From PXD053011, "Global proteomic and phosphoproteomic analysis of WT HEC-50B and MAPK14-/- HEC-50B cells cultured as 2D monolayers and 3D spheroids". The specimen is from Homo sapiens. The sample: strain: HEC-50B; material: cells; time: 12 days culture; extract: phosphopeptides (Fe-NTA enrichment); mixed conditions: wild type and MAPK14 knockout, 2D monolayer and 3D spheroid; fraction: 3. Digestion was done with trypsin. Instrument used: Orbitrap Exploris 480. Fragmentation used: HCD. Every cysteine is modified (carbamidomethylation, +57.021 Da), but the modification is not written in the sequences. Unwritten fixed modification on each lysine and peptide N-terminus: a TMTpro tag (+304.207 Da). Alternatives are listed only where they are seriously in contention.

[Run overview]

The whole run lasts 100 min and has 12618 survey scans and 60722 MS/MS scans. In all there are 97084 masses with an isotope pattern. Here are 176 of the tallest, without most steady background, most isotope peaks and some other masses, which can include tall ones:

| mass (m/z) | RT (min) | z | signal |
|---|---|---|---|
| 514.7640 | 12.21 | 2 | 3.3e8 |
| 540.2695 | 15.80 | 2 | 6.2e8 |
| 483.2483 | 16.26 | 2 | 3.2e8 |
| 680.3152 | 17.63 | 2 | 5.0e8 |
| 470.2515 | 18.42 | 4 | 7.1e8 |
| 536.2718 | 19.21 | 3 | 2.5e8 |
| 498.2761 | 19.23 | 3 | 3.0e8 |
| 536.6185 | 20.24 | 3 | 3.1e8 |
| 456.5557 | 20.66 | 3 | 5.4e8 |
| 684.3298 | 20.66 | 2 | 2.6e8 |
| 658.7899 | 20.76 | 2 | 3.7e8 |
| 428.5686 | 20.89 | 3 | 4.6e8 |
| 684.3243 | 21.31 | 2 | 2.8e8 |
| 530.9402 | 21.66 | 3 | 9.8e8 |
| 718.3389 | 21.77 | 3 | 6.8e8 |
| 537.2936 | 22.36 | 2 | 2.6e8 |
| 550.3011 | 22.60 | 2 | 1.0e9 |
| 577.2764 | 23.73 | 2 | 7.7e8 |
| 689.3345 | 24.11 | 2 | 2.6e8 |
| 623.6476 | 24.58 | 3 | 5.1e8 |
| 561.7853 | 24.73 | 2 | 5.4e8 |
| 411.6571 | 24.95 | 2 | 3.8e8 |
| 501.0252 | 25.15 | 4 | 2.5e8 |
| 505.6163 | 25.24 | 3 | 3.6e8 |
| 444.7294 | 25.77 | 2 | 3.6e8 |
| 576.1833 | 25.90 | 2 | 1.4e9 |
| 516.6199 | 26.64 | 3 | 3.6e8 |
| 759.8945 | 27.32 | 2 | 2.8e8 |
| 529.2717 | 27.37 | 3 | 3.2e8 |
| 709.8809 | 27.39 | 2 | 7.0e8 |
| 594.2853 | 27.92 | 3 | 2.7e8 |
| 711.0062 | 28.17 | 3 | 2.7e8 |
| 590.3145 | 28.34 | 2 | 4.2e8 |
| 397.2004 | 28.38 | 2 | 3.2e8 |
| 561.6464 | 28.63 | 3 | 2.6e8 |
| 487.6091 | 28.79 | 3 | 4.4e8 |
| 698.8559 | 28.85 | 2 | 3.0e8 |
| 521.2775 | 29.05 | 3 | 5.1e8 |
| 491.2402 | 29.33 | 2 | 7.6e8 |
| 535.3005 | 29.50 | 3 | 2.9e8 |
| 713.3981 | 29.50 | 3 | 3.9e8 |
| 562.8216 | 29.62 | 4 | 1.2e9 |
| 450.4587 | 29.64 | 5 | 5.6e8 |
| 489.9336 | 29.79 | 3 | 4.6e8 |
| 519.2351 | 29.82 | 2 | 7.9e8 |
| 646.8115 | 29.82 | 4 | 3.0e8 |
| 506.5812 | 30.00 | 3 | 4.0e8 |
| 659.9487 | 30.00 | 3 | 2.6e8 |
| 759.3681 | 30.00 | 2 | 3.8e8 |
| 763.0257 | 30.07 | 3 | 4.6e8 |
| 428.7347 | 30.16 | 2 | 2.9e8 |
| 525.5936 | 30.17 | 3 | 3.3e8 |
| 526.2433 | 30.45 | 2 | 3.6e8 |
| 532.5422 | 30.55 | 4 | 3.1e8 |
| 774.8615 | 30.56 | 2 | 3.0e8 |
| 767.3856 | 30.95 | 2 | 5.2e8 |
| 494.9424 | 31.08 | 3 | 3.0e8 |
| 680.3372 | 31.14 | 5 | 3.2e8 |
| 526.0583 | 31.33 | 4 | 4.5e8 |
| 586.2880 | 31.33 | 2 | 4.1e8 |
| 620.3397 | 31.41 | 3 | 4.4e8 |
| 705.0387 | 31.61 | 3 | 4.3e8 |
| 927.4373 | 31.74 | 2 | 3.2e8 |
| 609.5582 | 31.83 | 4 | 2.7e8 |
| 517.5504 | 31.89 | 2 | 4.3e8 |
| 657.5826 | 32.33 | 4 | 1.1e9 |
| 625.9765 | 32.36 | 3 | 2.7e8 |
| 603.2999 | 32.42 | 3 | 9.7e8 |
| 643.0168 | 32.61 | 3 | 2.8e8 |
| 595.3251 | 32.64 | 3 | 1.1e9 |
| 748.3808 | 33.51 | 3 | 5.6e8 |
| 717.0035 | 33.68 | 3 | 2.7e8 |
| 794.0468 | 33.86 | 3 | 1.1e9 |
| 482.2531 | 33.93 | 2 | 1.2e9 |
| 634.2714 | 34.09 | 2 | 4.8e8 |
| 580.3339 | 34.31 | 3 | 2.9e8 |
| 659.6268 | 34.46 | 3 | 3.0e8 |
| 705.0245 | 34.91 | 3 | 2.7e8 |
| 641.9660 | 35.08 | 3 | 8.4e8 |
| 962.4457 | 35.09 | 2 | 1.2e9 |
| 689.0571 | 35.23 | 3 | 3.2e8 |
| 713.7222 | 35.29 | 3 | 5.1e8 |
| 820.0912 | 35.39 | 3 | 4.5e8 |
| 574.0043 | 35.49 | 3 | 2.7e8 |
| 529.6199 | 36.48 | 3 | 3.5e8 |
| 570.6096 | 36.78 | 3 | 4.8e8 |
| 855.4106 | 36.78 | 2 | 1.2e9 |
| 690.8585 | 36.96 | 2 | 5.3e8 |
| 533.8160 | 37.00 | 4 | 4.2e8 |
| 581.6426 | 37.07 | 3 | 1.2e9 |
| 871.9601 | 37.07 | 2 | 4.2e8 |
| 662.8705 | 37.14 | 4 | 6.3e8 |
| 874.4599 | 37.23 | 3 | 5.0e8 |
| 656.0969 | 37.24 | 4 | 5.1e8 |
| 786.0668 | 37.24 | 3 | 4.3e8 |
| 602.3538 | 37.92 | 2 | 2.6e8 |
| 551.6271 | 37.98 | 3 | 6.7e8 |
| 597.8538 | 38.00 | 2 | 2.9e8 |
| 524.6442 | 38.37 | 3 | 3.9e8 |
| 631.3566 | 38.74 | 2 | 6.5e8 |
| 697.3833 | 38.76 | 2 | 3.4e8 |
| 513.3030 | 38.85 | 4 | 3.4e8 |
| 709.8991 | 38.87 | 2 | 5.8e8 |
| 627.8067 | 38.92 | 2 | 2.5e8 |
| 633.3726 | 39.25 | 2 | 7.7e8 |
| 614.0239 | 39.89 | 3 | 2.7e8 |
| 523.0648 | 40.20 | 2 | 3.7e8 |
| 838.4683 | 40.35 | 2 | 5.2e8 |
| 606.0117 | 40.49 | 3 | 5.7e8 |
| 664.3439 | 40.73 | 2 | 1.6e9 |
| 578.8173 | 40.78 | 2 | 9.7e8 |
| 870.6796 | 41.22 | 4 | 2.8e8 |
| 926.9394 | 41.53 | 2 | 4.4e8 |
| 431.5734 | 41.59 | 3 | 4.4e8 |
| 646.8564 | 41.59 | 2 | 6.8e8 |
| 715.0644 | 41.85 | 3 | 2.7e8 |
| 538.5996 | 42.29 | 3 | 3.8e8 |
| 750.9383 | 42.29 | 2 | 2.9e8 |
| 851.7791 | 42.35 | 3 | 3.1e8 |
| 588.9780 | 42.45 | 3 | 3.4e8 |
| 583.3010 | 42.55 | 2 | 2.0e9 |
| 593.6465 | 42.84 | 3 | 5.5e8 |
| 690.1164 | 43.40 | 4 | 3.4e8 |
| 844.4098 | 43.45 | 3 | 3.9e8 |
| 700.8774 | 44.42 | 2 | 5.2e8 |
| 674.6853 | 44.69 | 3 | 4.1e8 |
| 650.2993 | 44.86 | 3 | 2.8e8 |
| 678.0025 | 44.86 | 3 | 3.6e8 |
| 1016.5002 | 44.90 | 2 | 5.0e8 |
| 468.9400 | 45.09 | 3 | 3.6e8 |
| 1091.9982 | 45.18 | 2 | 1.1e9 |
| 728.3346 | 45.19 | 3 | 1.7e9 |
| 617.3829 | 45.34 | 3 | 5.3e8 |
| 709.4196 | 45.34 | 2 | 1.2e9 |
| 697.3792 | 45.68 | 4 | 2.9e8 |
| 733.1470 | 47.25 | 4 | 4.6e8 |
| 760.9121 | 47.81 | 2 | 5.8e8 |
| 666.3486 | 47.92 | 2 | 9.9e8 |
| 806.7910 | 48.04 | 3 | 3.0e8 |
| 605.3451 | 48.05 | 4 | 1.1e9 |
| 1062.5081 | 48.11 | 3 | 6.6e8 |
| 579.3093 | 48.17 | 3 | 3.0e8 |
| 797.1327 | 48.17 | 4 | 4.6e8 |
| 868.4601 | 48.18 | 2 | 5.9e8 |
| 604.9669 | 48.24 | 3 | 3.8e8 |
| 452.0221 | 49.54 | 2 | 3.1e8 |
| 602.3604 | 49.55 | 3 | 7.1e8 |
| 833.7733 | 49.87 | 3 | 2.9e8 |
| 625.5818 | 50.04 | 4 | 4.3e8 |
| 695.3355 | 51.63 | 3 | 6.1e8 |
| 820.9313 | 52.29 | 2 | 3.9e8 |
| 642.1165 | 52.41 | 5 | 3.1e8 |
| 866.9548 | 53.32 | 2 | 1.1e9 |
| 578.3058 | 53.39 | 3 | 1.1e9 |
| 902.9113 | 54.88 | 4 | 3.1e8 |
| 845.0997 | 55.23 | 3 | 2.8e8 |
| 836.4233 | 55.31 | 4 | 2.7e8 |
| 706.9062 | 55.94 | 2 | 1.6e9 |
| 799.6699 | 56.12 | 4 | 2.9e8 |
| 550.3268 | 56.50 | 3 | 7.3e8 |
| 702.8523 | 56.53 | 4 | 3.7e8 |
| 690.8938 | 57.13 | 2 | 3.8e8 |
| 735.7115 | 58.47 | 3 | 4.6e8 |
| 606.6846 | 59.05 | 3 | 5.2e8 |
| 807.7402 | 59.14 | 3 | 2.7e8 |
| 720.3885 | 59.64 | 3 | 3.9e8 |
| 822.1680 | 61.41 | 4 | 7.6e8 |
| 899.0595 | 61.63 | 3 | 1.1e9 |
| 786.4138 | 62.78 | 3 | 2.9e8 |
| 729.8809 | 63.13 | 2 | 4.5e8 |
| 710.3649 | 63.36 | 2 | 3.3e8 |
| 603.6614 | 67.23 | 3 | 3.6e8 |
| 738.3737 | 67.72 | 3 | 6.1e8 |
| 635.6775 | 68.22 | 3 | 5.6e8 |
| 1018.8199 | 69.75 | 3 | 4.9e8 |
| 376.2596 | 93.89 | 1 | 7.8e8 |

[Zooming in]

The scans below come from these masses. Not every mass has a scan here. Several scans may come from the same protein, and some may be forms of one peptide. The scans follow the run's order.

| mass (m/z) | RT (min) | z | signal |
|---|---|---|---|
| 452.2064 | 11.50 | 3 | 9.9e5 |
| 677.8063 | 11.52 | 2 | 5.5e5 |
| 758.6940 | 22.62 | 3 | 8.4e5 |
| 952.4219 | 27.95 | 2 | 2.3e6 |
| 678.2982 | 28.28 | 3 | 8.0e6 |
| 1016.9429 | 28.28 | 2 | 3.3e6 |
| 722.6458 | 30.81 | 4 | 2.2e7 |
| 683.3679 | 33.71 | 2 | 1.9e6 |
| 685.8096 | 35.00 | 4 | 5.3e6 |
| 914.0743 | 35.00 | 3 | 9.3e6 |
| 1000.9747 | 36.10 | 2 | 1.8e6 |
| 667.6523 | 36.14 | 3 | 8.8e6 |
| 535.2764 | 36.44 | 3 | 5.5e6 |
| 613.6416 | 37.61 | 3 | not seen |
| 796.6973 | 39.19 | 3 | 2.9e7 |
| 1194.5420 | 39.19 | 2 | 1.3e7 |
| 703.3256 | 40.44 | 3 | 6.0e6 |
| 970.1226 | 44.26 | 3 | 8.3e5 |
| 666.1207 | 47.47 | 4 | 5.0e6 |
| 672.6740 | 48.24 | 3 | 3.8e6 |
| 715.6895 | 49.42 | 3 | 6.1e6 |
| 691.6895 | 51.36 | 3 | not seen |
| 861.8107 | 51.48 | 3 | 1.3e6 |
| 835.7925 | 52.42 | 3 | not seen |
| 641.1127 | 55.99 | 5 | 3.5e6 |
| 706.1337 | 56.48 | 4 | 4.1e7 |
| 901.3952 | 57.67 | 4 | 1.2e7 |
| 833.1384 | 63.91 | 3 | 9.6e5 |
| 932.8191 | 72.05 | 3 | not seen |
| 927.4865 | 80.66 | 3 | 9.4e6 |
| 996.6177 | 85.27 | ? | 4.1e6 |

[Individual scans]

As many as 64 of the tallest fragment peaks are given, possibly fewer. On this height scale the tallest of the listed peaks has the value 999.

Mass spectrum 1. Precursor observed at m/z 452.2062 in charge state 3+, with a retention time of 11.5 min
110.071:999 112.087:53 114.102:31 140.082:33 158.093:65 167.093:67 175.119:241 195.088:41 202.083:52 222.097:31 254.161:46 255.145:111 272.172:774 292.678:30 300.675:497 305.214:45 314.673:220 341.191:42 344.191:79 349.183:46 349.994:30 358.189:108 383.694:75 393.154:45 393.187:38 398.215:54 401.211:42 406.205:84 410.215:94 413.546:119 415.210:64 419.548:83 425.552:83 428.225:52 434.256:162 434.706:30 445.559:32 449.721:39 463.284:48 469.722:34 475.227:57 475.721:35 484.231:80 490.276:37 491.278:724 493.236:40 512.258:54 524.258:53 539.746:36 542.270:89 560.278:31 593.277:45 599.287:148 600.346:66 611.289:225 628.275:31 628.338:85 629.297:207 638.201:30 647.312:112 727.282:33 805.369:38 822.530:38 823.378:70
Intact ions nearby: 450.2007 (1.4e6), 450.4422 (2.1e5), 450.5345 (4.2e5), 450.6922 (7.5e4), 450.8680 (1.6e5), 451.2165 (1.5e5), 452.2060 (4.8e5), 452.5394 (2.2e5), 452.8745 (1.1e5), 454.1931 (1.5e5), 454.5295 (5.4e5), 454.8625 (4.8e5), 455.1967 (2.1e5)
Leading candidate: EGHSNSS(+79.97)PR
Match confidence: highly likely, 90%
Not ruled out: EGHSNS(+79.97)SPR, less likely, 5%
The doubt is over which residue is modified.
Protein: Heterogeneous nuclear ribonucleoprotein D0 (HNRNPD, Q14103)
Peak identities, taking the likeliest candidate:
  110.071 H immonium
  112.087 R-17 immonium
  158.093 y1-17
  167.093 int. GH-28
  175.119 y1
  195.088 int. GH
  202.083 int. SN
  254.161 y2-18
  255.145 y2-17
  272.172 y2
  305.214 cleaved tag
  314.673 b3^2
  341.191 y3-98
  349.183 b4-18^2
  358.189 b4^2
  406.205 b5-18^2
  415.210 b5^2
  419.548 prec-98^3
  428.225 y4-98
  434.256 b1
  449.721 b6-18^2
  463.284 a2
  491.278 b2
  493.236 b7-98^2
  542.270 y5-98
  600.346 a3
  628.338 b3
  629.297 y6-98
  727.282 y6
  823.378 y8-98

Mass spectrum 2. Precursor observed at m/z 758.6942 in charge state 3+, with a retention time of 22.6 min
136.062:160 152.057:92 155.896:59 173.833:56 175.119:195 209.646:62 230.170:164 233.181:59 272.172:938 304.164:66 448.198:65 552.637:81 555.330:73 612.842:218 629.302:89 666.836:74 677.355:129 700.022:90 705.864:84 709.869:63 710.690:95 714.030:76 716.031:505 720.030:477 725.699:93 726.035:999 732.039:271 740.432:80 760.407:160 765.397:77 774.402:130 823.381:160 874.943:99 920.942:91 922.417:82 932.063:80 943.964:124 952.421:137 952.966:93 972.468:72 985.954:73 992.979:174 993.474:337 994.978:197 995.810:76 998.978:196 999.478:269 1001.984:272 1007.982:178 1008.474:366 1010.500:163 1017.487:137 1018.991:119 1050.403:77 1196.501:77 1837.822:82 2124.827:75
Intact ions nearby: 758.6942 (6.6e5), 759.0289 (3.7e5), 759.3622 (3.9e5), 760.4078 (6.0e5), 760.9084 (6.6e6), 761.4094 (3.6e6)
Compared with scan 1, the neutral mass is about 919.46 Da heavier. The peaks in common include scan 1's y1 and y2. Moved by the same mass, divided by the ion's charge: that scan's b3^2 to 774.402 (b8^2 here), b5^2 to 874.943 (b10^2 here).
Leading candidate: KNEEDEGHSNSS(+79.97)PR
Match confidence: highly likely, 90%
Not ruled out: KNEEDEGHSNS(+79.97)SPR, less likely, 5%
The doubt is over which residue is modified.
Protein: Heterogeneous nuclear ribonucleoprotein D0 (HNRNPD, Q14103)
Peak identities, taking the likeliest candidate:
  175.119 y1
  272.172 y2
  555.330 b4^2
  612.842 b5^2
  629.302 y6-98
  726.035 prec-98^3
  765.397 b8-18^2
  774.402 b8^2
  823.381 y8-98
  874.943 b10^2
  952.421 y9-98
  952.966 b12-98^2
  1050.403 y9
  1196.501 y11-98

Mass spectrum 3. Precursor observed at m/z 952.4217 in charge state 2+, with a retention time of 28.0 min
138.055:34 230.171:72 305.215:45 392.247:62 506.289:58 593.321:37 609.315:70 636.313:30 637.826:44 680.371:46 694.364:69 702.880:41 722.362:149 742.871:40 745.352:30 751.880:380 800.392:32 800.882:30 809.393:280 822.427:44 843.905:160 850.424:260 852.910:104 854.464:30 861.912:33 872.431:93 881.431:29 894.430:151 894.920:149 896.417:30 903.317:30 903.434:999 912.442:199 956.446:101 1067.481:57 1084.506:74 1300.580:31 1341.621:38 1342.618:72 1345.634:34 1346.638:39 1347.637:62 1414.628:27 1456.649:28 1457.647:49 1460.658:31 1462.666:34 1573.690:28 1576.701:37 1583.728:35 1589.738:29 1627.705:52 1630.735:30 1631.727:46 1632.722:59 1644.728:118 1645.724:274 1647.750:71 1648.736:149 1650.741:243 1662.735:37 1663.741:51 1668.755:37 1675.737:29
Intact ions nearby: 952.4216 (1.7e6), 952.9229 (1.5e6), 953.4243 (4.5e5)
Leading candidate: SNSEQPNRGLDDS(+79.97)T
Match confidence: highly likely, 90%
Not ruled out: SNSEQPNRGLDDST(+79.97), less likely, 10%
The doubt is over which residue is modified.
Protein: Dual serine/threonine and tyrosine protein kinase (DSTYK, Q6XUX3)
Peak identities, taking the likeliest candidate:
  305.215 cleaved tag
  392.247 b1
  506.289 b2
  593.321 b3
  609.315 b8^2
  637.826 b9^2
  694.364 b10^2
  722.362 b4
  742.871 b11-18^2
  745.352 y7-98
  751.880 b11^2
  800.392 b12-18^2
  800.882 b12-17^2
  809.393 b12^2
  822.427 a5
  843.905 b13-98^2
  850.424 b5
  903.434 prec-98^2
  956.446 y9-98
  1084.506 y10-98
  1300.580 y12-98
  1414.628 y13-98

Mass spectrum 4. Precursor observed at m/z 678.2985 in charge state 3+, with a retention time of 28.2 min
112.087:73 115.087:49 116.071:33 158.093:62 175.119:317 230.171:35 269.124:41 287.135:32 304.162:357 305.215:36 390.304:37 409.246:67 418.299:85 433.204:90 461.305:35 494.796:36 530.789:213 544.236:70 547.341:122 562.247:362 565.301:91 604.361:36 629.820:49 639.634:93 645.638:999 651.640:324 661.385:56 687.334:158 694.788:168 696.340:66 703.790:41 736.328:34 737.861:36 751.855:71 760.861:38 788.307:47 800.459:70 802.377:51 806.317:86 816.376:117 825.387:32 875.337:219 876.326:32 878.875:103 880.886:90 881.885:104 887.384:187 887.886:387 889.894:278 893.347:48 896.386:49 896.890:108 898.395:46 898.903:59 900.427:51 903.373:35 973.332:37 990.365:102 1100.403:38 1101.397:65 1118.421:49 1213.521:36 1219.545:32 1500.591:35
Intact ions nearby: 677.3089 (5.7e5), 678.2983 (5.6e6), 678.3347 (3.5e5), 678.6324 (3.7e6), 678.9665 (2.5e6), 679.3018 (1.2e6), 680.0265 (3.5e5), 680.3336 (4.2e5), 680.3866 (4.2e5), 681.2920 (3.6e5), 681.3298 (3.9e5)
Leading candidate: LEGGRQDS(+79.97)EDEEER
Match confidence: almost certain, 99%
Not ruled out: none
Protein: Polycomb group RING finger protein 6 (PCGF6, Q9BYE7)
Peak identities:
  112.087 R-17 immonium
  158.093 y1-17
  175.119 y1
  287.135 y2-17
  304.162 y2
  305.215 cleaved tag
  390.304 a1
  409.246 b5^2
  418.299 b1
  433.204 y3
  530.789 b7^2
  544.236 y4-18
  547.341 b2
  562.247 y4
  565.301 b8-98^2
  604.361 b3
  629.820 b9-98^2
  645.638 prec-98^3
  661.385 b4
  687.334 b10-98^2
  694.788 y12-98^2
  736.328 b10^2
  751.855 b11-98^2
  788.307 y6-18
  800.459 b5-17
  806.317 y6
  816.376 b12-98^2
  875.337 y7-98
  990.365 y8-98
  1118.421 y9-98

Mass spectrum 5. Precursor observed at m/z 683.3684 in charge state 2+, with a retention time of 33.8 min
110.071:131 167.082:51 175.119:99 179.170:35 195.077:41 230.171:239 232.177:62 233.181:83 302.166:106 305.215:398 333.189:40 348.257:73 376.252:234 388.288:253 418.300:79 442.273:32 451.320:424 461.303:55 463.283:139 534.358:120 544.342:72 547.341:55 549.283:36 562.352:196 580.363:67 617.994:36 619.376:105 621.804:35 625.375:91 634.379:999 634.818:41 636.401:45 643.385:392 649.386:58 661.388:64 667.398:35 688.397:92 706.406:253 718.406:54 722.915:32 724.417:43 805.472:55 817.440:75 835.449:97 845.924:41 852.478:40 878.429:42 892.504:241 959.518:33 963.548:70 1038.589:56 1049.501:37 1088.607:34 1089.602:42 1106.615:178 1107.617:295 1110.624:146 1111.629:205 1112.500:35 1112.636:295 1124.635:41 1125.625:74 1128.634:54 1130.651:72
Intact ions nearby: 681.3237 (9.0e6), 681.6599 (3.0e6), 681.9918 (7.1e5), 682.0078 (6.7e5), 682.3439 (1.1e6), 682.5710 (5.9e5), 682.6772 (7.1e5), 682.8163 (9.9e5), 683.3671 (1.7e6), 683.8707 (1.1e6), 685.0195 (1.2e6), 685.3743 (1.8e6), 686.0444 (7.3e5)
Leading candidate: ASVGS(+79.97)EK
Match confidence: highly likely, 90%
Not ruled out: none
Protein: Fibrosin-1-like protein (FBRSL1, Q9HCM7)
Peak identities:
  305.215 cleaved tag
  348.257 a1
  376.252 b1
  451.320 y1
  463.283 b2
  534.358 a3
  544.342 b3-18
  562.352 b3
  580.363 y2
  619.376 b4
  634.379 prec-98^2
  649.386 y3-98
  688.397 b5-98
  706.406 y4-98
  805.472 y5-98
  817.440 b6-98
  892.504 y6-98

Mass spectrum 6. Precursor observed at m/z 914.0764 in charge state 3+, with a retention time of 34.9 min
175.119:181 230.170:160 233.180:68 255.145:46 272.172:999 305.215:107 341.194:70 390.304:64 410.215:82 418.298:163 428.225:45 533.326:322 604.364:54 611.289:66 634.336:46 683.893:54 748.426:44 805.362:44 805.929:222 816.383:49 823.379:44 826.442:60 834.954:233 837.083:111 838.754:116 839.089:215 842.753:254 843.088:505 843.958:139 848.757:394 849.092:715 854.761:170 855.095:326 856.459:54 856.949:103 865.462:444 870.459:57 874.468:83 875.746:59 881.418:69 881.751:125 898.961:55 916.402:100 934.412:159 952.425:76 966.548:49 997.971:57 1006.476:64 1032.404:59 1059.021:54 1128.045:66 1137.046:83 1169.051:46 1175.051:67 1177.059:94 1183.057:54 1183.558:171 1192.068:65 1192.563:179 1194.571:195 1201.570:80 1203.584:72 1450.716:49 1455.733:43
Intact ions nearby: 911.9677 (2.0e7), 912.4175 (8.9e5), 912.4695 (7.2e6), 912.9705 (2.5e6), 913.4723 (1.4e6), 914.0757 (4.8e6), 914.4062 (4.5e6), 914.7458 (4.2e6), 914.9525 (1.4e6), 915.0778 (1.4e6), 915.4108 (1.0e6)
Leading candidate: IDASKNEEDEGHS(+79.97)NSS(+79.97)PR
Match confidence: highly likely, 95%
Not ruled out: none
Protein: Heterogeneous nuclear ribonucleoprotein D0 (HNRNPD, Q14103)
Peak identities:
  175.119 y1
  255.145 y2-17
  272.172 y2
  305.215 cleaved tag
  341.194 y3-98
  390.304 a1
  418.298 b1
  428.225 y4-98
  533.326 b2
  604.364 b3
  683.893 b7^2
  805.929 b9^2
  870.459 b10^2
  881.418 prec-98^3
  881.751 prec-98^3+i
  898.961 b11^2
  1059.021 b14-98^2

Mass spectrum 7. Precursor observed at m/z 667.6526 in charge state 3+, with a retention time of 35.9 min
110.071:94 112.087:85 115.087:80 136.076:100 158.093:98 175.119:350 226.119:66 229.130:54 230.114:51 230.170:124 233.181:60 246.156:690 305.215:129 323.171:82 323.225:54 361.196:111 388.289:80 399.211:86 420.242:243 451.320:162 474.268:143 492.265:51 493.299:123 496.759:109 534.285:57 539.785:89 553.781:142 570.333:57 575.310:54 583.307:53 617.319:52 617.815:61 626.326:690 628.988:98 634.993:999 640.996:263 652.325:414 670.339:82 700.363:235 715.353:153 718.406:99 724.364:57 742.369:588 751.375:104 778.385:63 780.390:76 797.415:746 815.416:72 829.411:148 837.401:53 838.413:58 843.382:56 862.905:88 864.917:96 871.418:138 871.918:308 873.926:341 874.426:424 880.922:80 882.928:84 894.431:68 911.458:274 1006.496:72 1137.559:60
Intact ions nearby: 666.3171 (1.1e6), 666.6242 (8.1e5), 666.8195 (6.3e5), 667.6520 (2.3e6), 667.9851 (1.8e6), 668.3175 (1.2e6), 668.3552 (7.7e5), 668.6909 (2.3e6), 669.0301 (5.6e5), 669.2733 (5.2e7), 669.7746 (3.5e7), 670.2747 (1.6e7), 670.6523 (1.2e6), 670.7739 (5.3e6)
Leading candidate: DYS(+79.97)PSRNPPEVEAR
Match confidence: highly likely, 95%
Not ruled out: none
Protein: Fibrosin-1-like protein (FBRSL1, Q9HCM7)
Peak identities:
  112.087 R-17 immonium
  136.076 Y immonium
  158.093 y1-17
  175.119 y1
  229.130 y2-17
  246.156 y2
  305.215 cleaved tag
  399.211 y7^2
  420.242 b1
  474.268 y4
  496.759 b6-98^2
  534.285 y9^2
  553.781 b7-98^2
  583.307 b2
  617.319 y11-18^2
  617.815 y11-17^2
  626.326 y11^2
  634.993 prec-98^3
  652.325 b3-98
  700.363 y6
  715.353 b10-98^2
  742.369 y13-98^2
  780.390 y7-17
  797.415 y7
  829.411 b12-98^2
  894.431 y8-17
  911.458 y8
  1137.559 y10-17

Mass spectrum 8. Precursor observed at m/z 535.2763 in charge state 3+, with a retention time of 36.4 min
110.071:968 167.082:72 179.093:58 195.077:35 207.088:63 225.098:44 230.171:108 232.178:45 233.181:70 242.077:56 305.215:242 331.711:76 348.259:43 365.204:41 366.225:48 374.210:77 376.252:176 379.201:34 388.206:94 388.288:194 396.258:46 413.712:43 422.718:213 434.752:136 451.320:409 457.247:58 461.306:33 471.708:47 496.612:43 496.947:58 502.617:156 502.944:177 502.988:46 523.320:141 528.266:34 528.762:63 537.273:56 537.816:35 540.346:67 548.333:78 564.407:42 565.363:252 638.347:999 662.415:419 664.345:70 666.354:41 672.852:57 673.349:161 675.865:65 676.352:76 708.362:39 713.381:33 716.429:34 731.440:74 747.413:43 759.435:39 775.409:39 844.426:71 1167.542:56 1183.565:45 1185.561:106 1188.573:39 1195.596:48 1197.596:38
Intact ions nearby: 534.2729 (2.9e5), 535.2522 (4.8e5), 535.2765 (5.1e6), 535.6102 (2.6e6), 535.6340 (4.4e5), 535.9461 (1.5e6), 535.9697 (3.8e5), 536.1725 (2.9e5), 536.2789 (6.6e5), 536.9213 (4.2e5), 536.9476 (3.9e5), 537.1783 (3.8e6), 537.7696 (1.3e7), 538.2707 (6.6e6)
Leading candidate: AFDHS(+79.97)PNK
Match confidence: almost certain, 99%
Not ruled out: none
Protein: Tyrosine-protein phosphatase non-receptor type 2 (PTPN2, P17706)
Peak identities:
  110.071 H immonium
  305.215 cleaved tag
  331.711 y3^2
  348.259 a1
  366.225 y4-98^2
  376.252 b1
  379.201 b4-18^2
  388.206 b4^2
  422.718 b5-98^2
  434.752 y5-98^2
  451.320 y1
  471.708 b5^2
  502.617 prec-98^3
  523.320 b2
  528.266 b7-98^2
  548.333 y2-17
  565.363 y2
  638.347 b3
  662.415 y3
  731.440 y4-98
  747.413 a4
  775.409 b4
  844.426 b5-98

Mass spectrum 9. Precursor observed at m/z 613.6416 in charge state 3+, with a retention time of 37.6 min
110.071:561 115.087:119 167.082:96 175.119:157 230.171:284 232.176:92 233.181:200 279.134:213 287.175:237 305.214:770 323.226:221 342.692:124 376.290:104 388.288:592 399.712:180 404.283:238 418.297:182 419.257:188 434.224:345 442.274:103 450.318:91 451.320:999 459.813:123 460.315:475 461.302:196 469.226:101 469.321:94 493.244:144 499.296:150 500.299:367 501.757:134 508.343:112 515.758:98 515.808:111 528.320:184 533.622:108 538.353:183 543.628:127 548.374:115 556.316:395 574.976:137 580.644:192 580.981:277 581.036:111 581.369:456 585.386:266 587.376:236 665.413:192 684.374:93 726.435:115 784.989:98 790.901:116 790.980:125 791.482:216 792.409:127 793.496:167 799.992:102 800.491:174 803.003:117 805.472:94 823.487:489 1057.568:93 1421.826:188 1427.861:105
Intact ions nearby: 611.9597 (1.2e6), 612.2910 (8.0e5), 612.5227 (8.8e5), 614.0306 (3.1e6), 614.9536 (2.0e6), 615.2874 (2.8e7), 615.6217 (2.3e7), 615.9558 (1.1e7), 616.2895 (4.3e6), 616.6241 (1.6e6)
Leading candidate: GGHQNS(+79.97)YKPY
Match confidence: almost certain, 98%
Not ruled out: none
Protein: Heterogeneous nuclear ribonucleoprotein D0 (HNRNPD, Q14103)
Peak identities:
  110.071 H immonium
  279.134 y2
  305.214 cleaved tag
  342.692 b4^2
  399.712 b5^2
  419.257 b2
  434.224 b6-98^2
  515.758 b7-98^2
  528.320 a3
  556.316 b3
  580.981 prec-98^3
  684.374 b4
  1057.568 y6-98

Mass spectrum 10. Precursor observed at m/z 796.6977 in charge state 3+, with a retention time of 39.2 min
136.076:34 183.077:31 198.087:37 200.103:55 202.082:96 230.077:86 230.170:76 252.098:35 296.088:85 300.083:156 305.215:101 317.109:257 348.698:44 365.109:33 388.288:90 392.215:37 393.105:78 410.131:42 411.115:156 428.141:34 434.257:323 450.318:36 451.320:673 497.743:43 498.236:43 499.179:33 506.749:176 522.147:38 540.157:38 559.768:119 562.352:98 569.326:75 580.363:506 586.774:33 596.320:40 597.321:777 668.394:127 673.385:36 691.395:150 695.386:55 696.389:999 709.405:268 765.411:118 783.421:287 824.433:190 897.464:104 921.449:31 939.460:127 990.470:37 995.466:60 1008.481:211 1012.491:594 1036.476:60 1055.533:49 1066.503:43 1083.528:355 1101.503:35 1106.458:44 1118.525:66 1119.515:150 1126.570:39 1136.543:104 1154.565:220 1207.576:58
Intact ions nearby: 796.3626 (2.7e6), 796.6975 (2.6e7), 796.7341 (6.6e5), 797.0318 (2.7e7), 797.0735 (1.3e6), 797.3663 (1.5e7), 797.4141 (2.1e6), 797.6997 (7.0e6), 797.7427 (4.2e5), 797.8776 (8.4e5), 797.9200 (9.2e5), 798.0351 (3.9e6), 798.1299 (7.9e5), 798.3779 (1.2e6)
Leading candidate: EYVSNDAAQS(+79.97)DDEEK
Match confidence: almost certain, 99%
Not ruled out: none
Protein: WD repeat-containing protein 44 (WDR44, Q5JSH3)
Peak identities:
  136.076 Y immonium
  200.103 int. AQ
  202.082 int. SN
  230.077 int. ND
  305.215 cleaved tag
  317.109 int. SND
  434.257 b1
  451.320 y1
  562.352 y2-18
  569.326 a2
  580.363 y2
  597.321 b2
  668.394 a3
  691.395 y3-18
  696.389 b3
  709.405 y3
  765.411 b4-18
  783.421 b4
  824.433 y4
  897.464 b5
  921.449 y5-18
  939.460 y5
  995.466 b6-17
  1008.481 y6-98
  1012.491 b6
  1055.533 a7
  1066.503 b7-17
  1083.528 b7
  1106.458 y6
  1126.570 a8
  1154.565 b8
  1207.576 y8-98

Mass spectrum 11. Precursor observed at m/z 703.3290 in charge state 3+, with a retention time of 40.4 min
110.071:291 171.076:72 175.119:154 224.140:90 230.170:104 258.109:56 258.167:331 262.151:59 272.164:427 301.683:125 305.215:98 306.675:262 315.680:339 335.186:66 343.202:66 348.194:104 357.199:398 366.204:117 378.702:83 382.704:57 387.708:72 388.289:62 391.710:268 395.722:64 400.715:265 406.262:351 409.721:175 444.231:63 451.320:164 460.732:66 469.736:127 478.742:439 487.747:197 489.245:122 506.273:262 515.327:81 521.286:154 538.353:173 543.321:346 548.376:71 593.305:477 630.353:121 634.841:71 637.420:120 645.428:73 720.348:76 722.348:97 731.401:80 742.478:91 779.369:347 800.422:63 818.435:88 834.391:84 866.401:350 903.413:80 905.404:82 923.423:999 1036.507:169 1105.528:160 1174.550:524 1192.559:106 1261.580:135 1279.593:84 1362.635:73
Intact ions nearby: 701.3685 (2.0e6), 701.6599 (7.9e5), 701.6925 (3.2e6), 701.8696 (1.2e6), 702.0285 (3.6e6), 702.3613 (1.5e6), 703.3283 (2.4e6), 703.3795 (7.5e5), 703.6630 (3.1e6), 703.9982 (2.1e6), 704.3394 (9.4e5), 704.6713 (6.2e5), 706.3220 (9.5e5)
Leading candidate: THSTSSS(+79.97)LGSGESPFSR
Match confidence: about even, 55%
Not ruled out: THSTSS(+79.97)SLGSGESPFSR, about even, 40%
The doubt is over which residue is modified.
Protein: Protein NDRG3 (NDRG3, Q9UGV2)
Peak identities, taking the likeliest candidate:
  110.071 H immonium
  175.119 y1
  262.151 y2
  272.164 b2^2
  305.215 cleaved tag
  306.675 b3-18^2
  315.680 b3^2
  357.199 b4-18^2
  366.204 b4^2
  400.715 b5-18^2
  406.262 b1
  409.721 b5^2
  444.231 b6-18^2
  487.747 b7-98^2
  489.245 y4-17
  506.273 y4
  515.327 a2
  543.321 b2
  593.305 y5
  630.353 b3
  722.348 y6
  731.401 b4
  779.369 y7
  800.422 b5-18
  818.435 b5
  866.401 y8
  905.404 y9-18
  923.423 y9
  1036.507 y10
  1105.528 y11-98
  1192.559 y12-98
  1279.593 y13-98

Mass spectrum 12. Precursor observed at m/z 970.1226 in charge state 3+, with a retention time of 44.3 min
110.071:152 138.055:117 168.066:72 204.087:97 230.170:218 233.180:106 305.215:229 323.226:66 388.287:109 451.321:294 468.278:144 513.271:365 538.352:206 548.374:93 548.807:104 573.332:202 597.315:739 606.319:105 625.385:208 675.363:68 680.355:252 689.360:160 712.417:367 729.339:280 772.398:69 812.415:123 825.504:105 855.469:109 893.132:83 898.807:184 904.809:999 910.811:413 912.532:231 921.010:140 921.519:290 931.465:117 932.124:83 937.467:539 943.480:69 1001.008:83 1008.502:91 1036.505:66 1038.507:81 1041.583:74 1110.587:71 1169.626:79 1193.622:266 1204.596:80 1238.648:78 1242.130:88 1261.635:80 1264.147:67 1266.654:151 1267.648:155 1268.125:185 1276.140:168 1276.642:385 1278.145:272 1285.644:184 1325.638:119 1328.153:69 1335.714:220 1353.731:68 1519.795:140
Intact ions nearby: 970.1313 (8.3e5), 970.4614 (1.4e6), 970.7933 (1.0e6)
Leading candidate: YNTEGRVS(+79.97)PS(+79.97)PSQESLSSSK
Match confidence: more likely than not, 75%
Not ruled out: YNTEGRVS(+79.97)PSPS(+79.97)QESLSSSK, less likely, 20%
The doubt is over which residue is modified.
Protein: WD repeat-containing protein 44 (WDR44, Q5JSH3)
Peak identities, taking the likeliest candidate:
  305.215 cleaved tag
  451.321 y1
  468.278 b1
  513.271 b6^2
  538.352 y2
  597.315 b8-98^2
  625.385 y3
  712.417 y4
  729.339 b10-98^2
  812.415 b4
  825.504 y5
  912.532 y6
  937.467 prec-98^3
  1008.502 b6-17
  1041.583 y7
  1169.626 y8
  1193.622 b8-98
  1238.648 y9-18
  1335.714 y10-18
  1353.731 y10
  1519.795 y12-98

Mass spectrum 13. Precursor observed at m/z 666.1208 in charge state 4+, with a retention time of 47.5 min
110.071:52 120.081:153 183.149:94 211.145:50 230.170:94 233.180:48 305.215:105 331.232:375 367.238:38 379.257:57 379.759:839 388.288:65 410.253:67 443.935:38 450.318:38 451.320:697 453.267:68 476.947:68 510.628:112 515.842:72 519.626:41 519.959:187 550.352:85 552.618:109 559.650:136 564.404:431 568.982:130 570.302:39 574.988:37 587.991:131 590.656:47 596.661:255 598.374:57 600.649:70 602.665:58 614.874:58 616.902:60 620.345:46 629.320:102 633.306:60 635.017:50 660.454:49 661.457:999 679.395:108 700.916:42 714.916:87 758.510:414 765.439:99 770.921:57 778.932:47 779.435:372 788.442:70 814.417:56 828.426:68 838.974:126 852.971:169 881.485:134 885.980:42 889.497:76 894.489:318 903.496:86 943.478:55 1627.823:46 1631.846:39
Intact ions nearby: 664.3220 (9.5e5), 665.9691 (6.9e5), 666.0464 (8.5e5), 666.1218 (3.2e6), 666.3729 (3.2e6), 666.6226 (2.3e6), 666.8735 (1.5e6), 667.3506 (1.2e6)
Leading candidate: RKHS(+79.97)EEAEFTPPLK
Match confidence: almost certain, 99%
Not ruled out: none
Protein: DNA-directed RNA polymerase I subunit RPA43 (POLR1F, Q3B726)
Peak identities:
  110.071 H immonium
  120.081 F immonium
  183.149 int. PL-28
  211.145 int. PL
  305.215 cleaved tag
  331.232 y3^2
  379.759 y4^2
  451.320 y1
  515.842 b3^2
  550.352 b4-98^2
  552.618 b8^3
  564.404 y2
  614.874 b5-98^2
  661.457 y3
  679.395 b6-98^2
  714.916 b7-98^2
  758.510 y4
  779.435 b8-98^2
  828.426 b8^2
  852.971 b9-98^2
  903.496 b10-98^2
  943.478 b10-18^2

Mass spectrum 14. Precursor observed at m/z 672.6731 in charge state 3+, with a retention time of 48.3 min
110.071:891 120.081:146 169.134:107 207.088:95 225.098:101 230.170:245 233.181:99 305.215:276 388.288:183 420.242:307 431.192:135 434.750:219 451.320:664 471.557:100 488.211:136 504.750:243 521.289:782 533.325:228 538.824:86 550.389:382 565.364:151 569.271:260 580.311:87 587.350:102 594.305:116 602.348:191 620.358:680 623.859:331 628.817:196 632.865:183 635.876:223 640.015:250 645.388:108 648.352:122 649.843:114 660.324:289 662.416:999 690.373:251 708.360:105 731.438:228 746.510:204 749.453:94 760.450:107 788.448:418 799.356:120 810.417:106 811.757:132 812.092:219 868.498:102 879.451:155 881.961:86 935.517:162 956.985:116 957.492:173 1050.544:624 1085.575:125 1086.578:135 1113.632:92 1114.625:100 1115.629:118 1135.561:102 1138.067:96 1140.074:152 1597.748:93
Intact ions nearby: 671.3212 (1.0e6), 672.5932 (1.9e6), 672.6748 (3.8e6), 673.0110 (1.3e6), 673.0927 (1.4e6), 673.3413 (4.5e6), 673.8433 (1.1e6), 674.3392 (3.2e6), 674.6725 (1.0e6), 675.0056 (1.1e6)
Compared with scan 8, this peptide measures about 412.19 Da heavier. The peaks in common include scan 8's y1, y2 and y3. Shifted by that mass, divided by the ion's charge: scan 8's b1 to 788.448 (b5 here), b2 to 935.517 (b6 here), b3 to 1050.544 (b7 here), b4^2 to 594.305 (b8^2 here).
Leading candidate: DLSPAFDHS(+79.97)PNK
Match confidence: almost certain, 99%
Not ruled out: none
Protein: Tyrosine-protein phosphatase non-receptor type 2 (PTPN2, P17706)
Peak identities:
  110.071 H immonium
  120.081 F immonium
  305.215 cleaved tag
  420.242 b1
  431.192 int. PAFD
  434.750 y5-98^2
  451.320 y1
  533.325 b2
  565.364 y2
  594.305 b8^2
  602.348 b3-18
  620.358 b3
  628.817 b9-98^2
  640.015 prec-98^3
  645.388 y3-17
  649.843 y9-98^2
  662.416 y3
  731.438 y4-98
  760.450 a5
  788.448 b5
  868.498 y5-98
  935.517 b6
  1050.544 b7

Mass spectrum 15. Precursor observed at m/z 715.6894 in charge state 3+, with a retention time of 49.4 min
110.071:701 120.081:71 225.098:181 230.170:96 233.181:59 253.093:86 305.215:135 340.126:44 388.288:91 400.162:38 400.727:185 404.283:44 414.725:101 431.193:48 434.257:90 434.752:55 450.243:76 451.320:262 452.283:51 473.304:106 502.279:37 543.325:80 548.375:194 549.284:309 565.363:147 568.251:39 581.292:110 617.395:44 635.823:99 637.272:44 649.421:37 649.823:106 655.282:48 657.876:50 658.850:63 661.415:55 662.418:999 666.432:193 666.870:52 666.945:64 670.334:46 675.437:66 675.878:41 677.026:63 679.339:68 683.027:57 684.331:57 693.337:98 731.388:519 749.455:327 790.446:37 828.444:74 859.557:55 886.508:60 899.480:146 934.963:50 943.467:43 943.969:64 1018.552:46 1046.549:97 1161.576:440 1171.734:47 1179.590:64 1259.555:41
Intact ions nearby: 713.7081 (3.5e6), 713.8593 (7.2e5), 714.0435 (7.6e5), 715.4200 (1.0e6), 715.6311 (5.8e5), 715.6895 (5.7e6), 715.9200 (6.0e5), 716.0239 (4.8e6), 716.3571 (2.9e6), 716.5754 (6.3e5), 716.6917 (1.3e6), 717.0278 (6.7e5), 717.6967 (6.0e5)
Relative to scan 14, the neutral mass is about 129.05 Da heavier. The peaks in common include scan 14's y1, y2 and y3. Moved by the same mass: that scan's b1 to 549.284 (b2 here).
Leading candidate: EDLS(+79.97)PAFDHSPNK
Match confidence: almost certain, 99%
Not ruled out: none
Protein: Tyrosine-protein phosphatase non-receptor type 2 (PTPN2, P17706)
Peak identities:
  110.071 H immonium
  120.081 F immonium
  225.098 int. HS
  253.093 int. DH
  305.215 cleaved tag
  340.126 int. DHS
  400.162 int. FDH
  431.193 int. PAFD
  434.257 b1
  434.752 y5-18^2
  451.320 y1
  549.284 b2
  565.363 y2
  568.251 int. PAFDH
  649.823 b9-98^2
  655.282 int. PAFDHS
  658.850 y9^2
  662.418 y3
  683.027 prec-98^3
  693.337 b10-98^2
  731.388 b4-98
  749.455 y4
  828.444 b5-98
  886.508 y5
  899.480 b6-98
  1046.549 b7-98
  1161.576 b8-98
  1259.555 b8

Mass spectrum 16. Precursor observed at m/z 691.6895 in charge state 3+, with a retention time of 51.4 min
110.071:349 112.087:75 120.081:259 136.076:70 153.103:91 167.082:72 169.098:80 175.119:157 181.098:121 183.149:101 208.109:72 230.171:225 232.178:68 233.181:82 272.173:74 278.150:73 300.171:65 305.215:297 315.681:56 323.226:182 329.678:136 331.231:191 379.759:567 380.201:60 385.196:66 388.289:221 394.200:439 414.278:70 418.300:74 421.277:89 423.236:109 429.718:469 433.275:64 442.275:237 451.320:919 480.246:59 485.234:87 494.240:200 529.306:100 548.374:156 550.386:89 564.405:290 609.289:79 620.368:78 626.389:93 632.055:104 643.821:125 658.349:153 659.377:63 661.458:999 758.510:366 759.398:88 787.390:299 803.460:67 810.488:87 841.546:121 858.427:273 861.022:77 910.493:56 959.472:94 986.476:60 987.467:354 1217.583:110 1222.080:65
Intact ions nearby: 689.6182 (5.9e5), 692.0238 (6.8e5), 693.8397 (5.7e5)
Compared with scan 13, the neutral mass is about 588.41 Da lighter. Recurring here: that scan's y1, y2, y3, y3^2, y4 and y4^2.
Leading candidate: HSEEAEFT(+79.97)PPLK
Match confidence: almost certain, 99%
Not ruled out: none
Protein: DNA-directed RNA polymerase I subunit RPA43 (POLR1F, Q3B726)
Peak identities:
  110.071 H immonium
  120.081 F immonium
  305.215 cleaved tag
  329.678 b3^2
  331.231 y3^2
  379.759 y4^2
  385.196 b4-18^2
  394.200 b4^2
  414.278 a1
  421.277 y5-98^2
  429.718 b5^2
  442.275 b1
  451.320 y1
  485.234 b6-18^2
  494.240 b6^2
  529.306 b2
  564.405 y2
  609.289 b8-98^2
  658.349 b3
  659.377 y9-98^2
  661.458 y3
  758.510 y4
  759.398 a4
  787.390 b4
  841.546 y5-98
  858.427 b5
  959.472 a6
  987.467 b6
  1217.583 b8-98

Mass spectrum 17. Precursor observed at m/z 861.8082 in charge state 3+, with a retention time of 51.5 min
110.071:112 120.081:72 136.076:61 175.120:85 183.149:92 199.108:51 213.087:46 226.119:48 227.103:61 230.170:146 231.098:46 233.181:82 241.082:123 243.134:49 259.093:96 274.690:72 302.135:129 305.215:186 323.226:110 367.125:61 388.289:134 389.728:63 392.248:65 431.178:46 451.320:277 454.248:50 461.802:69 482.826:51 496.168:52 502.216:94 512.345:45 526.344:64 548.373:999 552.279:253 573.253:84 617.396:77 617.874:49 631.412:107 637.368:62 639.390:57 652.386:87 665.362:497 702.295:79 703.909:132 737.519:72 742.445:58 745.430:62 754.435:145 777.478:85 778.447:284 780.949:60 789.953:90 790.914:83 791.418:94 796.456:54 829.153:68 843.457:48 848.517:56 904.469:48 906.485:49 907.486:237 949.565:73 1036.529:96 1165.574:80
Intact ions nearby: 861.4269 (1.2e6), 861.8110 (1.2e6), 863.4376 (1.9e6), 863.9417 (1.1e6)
Leading candidate: KLNSPEETAFQT(+79.97)PK via the M+1 peak
Match confidence: more likely than not, 75%
Not ruled out: KLNSPEET(+79.97)AFQTPK via the M+1 peak, less likely, 25%
The doubt is over which residue is modified.
Protein: Nucleoporin NDC1 (NDC1, Q9BTX1)
Peak identities, taking the likeliest candidate:
  120.081 F immonium
  274.690 y2^2
  302.135 int. ETA
  305.215 cleaved tag
  431.178 int. EETA
  451.320 y1
  482.826 b3^2
  526.344 b4^2
  548.373 y2
  631.412 y3-98
  639.390 b6^2
  703.909 b7^2
  737.519 b1
  745.430 b8-18^2
  754.435 b8^2
  780.949 b9-18^2
  789.953 b9^2

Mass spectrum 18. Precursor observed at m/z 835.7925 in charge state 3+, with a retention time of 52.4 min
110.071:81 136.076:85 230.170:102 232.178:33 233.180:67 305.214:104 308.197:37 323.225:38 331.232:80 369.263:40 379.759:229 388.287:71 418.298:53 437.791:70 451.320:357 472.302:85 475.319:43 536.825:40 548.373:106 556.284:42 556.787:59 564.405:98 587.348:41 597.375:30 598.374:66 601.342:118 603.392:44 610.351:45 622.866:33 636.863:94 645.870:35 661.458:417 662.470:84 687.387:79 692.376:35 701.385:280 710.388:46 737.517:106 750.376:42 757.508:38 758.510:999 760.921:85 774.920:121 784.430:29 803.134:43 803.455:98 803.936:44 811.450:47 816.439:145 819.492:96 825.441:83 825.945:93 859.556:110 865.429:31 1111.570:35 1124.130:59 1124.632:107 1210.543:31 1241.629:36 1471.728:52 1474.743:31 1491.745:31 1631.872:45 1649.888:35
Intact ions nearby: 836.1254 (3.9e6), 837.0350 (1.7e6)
Relative to scan 13, the neutral mass is about 156.10 Da lighter. Recurring here: that scan's y1, y2, y3, y3^2, y4 and y4^2. Moved by the same mass, divided by the ion's charge: scan 13's b3^2 to 437.791 (b2^2 here), b8^2 to 750.376 (b7^2 here).
Leading candidate: KHS(+79.97)EEAEFTPPLK
Match confidence: almost certain, 99%
Not ruled out: none
Protein: DNA-directed RNA polymerase I subunit RPA43 (POLR1F, Q3B726)
Peak identities:
  110.071 H immonium
  305.214 cleaved tag
  308.197 int. PPL
  331.232 y3^2
  369.263 b1^2
  379.759 y4^2
  437.791 b2^2
  451.320 y1
  472.302 b3-98^2
  536.825 b4-98^2
  564.405 y2
  601.342 b5-98^2
  636.863 b6-98^2
  661.458 y3
  701.385 b7-98^2
  737.517 b1
  750.376 b7^2
  758.510 y4
  774.920 b8-98^2
  803.134 prec-98^3
  825.441 b9-98^2
  825.945 b9-98^2+i
  859.556 y5
  865.429 b9-18^2
  1649.888 b9-98

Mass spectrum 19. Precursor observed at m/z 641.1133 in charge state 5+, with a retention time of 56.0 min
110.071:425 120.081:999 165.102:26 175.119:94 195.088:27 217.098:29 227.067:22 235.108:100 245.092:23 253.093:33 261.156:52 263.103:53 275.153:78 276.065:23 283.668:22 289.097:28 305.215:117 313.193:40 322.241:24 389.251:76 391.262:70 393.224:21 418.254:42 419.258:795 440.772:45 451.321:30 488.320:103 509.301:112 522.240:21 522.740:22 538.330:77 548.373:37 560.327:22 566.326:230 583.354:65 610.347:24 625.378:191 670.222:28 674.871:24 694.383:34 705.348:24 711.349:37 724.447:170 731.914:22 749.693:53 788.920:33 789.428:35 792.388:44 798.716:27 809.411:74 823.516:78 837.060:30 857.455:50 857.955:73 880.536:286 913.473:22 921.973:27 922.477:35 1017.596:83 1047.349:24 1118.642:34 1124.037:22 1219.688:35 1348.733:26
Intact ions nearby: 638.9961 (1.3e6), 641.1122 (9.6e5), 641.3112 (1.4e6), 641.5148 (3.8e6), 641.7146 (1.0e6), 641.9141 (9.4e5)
Leading candidate: NFQDFDCQEHDIETTHGVVHVTIR
Match confidence: almost certain, 99%
Not ruled out: none
Protein: Protein NDRG3 (NDRG3, Q9UGV2)
Peak identities:
  110.071 H immonium
  120.081 F immonium
  175.119 y1
  195.088 int. HG
  235.108 int. DF-28
  253.093 int. HD
  263.103 int. DF
  276.065 int. DC
  289.097 int. CQ
  305.215 cleaved tag
  313.193 y5^2
  389.251 y3
  391.262 a1
  393.224 int. HGVV
  419.258 b1
  440.772 y8^2
  488.320 y4
  509.301 y9^2
  538.330 a2
  566.326 b2
  610.347 y11^2
  625.378 y5
  674.871 y12^2
  694.383 b3
  724.447 y6
  788.920 y14^2
  789.428 y14^2+i
  792.388 b4-17
  809.411 b4
  823.516 y7
  857.455 y15^2
  857.955 y15^2+i
  880.536 y8
  921.973 y16^2
  922.477 y16^2+i
  1017.596 y9
  1118.642 y10
  1219.688 y11
  1348.733 y12

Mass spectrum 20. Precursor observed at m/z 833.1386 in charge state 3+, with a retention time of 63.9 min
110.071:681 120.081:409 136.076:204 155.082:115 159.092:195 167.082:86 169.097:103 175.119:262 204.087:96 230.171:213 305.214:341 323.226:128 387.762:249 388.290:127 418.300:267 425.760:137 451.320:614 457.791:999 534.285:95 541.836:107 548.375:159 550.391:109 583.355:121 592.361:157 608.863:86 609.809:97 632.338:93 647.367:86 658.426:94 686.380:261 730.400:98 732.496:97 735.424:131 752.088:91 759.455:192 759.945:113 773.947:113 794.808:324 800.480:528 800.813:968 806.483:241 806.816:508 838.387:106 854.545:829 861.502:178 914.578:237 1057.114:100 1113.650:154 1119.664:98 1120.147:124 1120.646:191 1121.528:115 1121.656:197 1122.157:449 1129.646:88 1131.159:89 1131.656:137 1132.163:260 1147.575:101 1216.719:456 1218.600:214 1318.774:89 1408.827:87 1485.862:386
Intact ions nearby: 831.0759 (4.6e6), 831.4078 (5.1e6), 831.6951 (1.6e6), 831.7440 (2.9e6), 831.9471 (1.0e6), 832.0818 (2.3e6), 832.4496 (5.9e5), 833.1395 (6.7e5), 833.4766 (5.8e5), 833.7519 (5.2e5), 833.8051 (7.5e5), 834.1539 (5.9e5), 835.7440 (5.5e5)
Leading candidate: LLSRAS(+79.97)PATPAGHPVSGLLLR
Match confidence: almost certain, 99%
Not ruled out: none
Protein: Fibrosin-1-like protein (FBRSL1, Q9HCM7)
Peak identities:
  110.071 H immonium
  175.119 y1
  305.214 cleaved tag
  387.762 b4^2
  418.300 b1
  457.791 b6-98^2
  541.836 b8-98^2
  592.361 b9-98^2
  608.863 y12^2
  632.338 b9-18^2
  658.426 y6
  800.480 prec-98^3
  800.813 prec-98^3+i
  854.545 y8
  914.578 b6-98
  1119.664 y11
  1216.719 y12
  1408.827 b12-98
  1485.862 y15

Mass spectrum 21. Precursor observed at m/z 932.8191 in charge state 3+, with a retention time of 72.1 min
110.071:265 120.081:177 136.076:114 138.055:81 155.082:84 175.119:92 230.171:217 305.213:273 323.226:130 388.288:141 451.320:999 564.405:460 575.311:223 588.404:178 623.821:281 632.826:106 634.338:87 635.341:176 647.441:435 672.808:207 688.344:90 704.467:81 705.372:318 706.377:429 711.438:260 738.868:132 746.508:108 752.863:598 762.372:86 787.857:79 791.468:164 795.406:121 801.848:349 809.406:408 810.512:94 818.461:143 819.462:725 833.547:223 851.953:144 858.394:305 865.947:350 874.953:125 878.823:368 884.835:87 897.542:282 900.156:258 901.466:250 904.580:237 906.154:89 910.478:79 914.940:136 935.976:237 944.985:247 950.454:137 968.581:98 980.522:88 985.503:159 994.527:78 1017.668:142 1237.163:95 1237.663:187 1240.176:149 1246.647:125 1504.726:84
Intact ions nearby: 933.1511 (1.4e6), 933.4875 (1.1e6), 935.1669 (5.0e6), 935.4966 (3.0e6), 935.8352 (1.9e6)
Leading candidate: S(+79.97)NSGRELTDEEILASVM(+15.99)IK
Match confidence: about even, 45%
Not ruled out: SNS(+79.97)GRELTDEEILASVM(+15.99)IK, about even, 40%; SNSGRELT(+79.97)DEEILASVM(+15.99)IK, less likely, 10%
The doubt is over which residue is modified.
Protein: WD repeat-containing protein 44 (WDR44, Q5JSH3)
Peak identities, taking the likeliest candidate:
  305.213 cleaved tag
  451.320 y1
  564.405 y2
  575.311 b3-98
  623.821 b9-98^2
  647.441 y3-64
  672.808 b9^2
  688.344 b10-98^2
  711.438 y3
  746.508 y4-64
  752.863 b11-98^2
  801.848 b11^2
  809.406 b12-98^2
  810.512 y4
  833.547 y5-64
  858.394 b12^2
  865.947 b13-98^2
  897.542 y5
  900.156 prec-98^3
  901.466 b14-98^2
  904.580 y6-64
  914.940 b13^2
  944.985 b15-98^2
  950.454 b14^2
  968.581 y6
  1017.668 y7-64
  1504.726 b11-98

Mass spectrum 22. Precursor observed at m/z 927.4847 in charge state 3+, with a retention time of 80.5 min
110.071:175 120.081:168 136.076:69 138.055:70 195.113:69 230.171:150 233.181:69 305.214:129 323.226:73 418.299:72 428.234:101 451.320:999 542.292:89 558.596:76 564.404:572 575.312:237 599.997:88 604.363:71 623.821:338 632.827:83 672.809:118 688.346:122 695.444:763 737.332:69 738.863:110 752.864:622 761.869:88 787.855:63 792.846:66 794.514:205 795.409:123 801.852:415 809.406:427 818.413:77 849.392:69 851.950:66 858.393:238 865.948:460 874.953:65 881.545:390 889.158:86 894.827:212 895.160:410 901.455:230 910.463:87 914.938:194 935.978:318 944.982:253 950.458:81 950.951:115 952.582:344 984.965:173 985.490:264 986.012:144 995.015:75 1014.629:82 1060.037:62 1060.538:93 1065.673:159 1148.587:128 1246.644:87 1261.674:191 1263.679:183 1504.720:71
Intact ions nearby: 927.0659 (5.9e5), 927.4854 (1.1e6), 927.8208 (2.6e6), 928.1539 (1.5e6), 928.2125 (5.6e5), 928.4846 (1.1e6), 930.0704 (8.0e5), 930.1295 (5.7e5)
Leading candidate: S(+79.97)NSGRELTDEEILASVMIK
Match confidence: about even, 55%
Not ruled out: SNS(+79.97)GRELTDEEILASVMIK, less likely, 30%; SNSGRELT(+79.97)DEEILASVMIK, less likely, 10%
The doubt is over which residue is modified.
Protein: WD repeat-containing protein 44 (WDR44, Q5JSH3)
Peak identities, taking the likeliest candidate:
  305.214 cleaved tag
  451.320 y1
  564.404 y2
  575.312 b3-98
  623.821 b9-98^2
  672.809 b9^2
  688.346 b10-98^2
  695.444 y3
  737.332 b10^2
  752.864 b11-98^2
  792.846 b11-18^2
  794.514 y4
  801.852 b11^2
  809.406 b12-98^2
  849.392 b12-18^2
  858.393 b12^2
  865.948 b13-98^2
  881.545 y5
  894.827 prec-98^3
  895.160 prec-98^3+i
  914.938 b13^2
  944.982 b15-98^2
  950.458 b14^2
  952.582 y6
  984.965 b15-18^2
  1060.037 b17-98^2
  1060.538 b17-98^2+i
  1065.673 y7
  1246.644 b9-98
  1504.720 b11-98

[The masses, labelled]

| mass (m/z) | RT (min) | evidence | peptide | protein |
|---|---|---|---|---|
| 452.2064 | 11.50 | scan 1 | EGHSNSS(+79.97)PR (site uncertain) | HNRNPD |
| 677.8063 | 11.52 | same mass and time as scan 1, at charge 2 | EGHSNSS(+79.97)PR (site uncertain) | HNRNPD |
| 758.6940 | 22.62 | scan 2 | KNEEDEGHSNSS(+79.97)PR (site uncertain) | HNRNPD |
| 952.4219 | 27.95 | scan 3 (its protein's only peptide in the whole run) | SNSEQPNRGLDDS(+79.97)T (site uncertain) | DSTYK (rests on one peptide) |
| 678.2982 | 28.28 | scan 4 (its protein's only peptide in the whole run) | LEGGRQDS(+79.97)EDEEER | PCGF6 (rests on one peptide) |
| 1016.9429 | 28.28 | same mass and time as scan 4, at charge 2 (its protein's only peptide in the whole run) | LEGGRQDS(+79.97)EDEEER | PCGF6 (rests on one peptide) |
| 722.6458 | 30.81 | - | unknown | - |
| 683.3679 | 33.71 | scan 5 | ASVGS(+79.97)EK | FBRSL1 |
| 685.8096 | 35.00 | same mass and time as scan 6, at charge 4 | IDASKNEEDEGHS(+79.97)NSS(+79.97)PR | HNRNPD |
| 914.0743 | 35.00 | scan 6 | IDASKNEEDEGHS(+79.97)NSS(+79.97)PR | HNRNPD |
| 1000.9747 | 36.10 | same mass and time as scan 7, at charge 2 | DYS(+79.97)PSRNPPEVEAR | FBRSL1 |
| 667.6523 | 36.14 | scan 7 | DYS(+79.97)PSRNPPEVEAR | FBRSL1 |
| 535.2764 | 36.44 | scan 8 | AFDHS(+79.97)PNK | PTPN2 |
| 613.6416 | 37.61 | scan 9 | GGHQNS(+79.97)YKPY | HNRNPD |
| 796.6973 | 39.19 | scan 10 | EYVSNDAAQS(+79.97)DDEEK | WDR44 |
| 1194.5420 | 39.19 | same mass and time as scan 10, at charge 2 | EYVSNDAAQS(+79.97)DDEEK | WDR44 |
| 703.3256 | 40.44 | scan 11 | THSTSSS(+79.97)LGSGESPFSR (site uncertain) | NDRG3 |
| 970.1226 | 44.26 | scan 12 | YNTEGRVS(+79.97)PS(+79.97)PSQESLSSSK (site uncertain) | WDR44 |
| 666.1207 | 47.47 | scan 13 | RKHS(+79.97)EEAEFTPPLK | POLR1F |
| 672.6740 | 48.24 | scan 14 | DLSPAFDHS(+79.97)PNK | PTPN2 |
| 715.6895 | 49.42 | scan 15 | EDLS(+79.97)PAFDHSPNK | PTPN2 |
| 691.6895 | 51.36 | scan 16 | HSEEAEFT(+79.97)PPLK | POLR1F |
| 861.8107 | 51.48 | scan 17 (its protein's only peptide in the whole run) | KLNSPEETAFQT(+79.97)PK via the M+1 peak (site uncertain) | NDC1 (rests on one peptide) |
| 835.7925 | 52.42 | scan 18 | KHS(+79.97)EEAEFTPPLK | POLR1F |
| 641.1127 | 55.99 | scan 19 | NFQDFDCQEHDIETTHGVVHVTIR | NDRG3 |
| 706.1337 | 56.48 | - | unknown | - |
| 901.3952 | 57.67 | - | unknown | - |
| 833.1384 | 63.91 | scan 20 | LLSRAS(+79.97)PATPAGHPVSGLLLR | FBRSL1 |
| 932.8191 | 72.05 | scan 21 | S(+79.97)NSGRELTDEEILASVM(+15.99)IK (site uncertain) | WDR44 |
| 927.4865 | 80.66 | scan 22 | S(+79.97)NSGRELTDEEILASVMIK (site uncertain) | WDR44 |
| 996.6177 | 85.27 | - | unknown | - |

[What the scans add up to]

- Scans 1, 2, 6 and 9: 4 peptides of Heterogeneous nuclear ribonucleoprotein D0 (HNRNPD, Q14103). These scans cover residues 68-85 and 346-355 of its 355 residues.
- Scans 5, 7 and 20: 3 peptides of Fibrosin-1-like protein (FBRSL1, Q9HCM7). These scans cover residues 216-222, 785-805 and 1032-1045 of its 1045 residues.
- Scans 8, 14 and 15: 3 peptides of Tyrosine-protein phosphatase non-receptor type 2 (PTPN2, P17706). These scans cover residues 295-307 of its 415 residues.
- Scans 10, 12, 21 and 22: 3 peptides of WD repeat-containing protein 44 (WDR44, Q5JSH3). These scans cover residues 342-360, 394-408 and 554-573 of its 913 residues.
- Scans 11 and 19: 2 peptides of Protein NDRG3 (NDRG3, Q9UGV2). These scans cover residues 24-47 and 329-345 of its 375 residues.
- Scans 13, 16 and 18: 3 peptides of DNA-directed RNA polymerase I subunit RPA43 (POLR1F, Q3B726). These scans cover residues 313-326 of its 338 residues.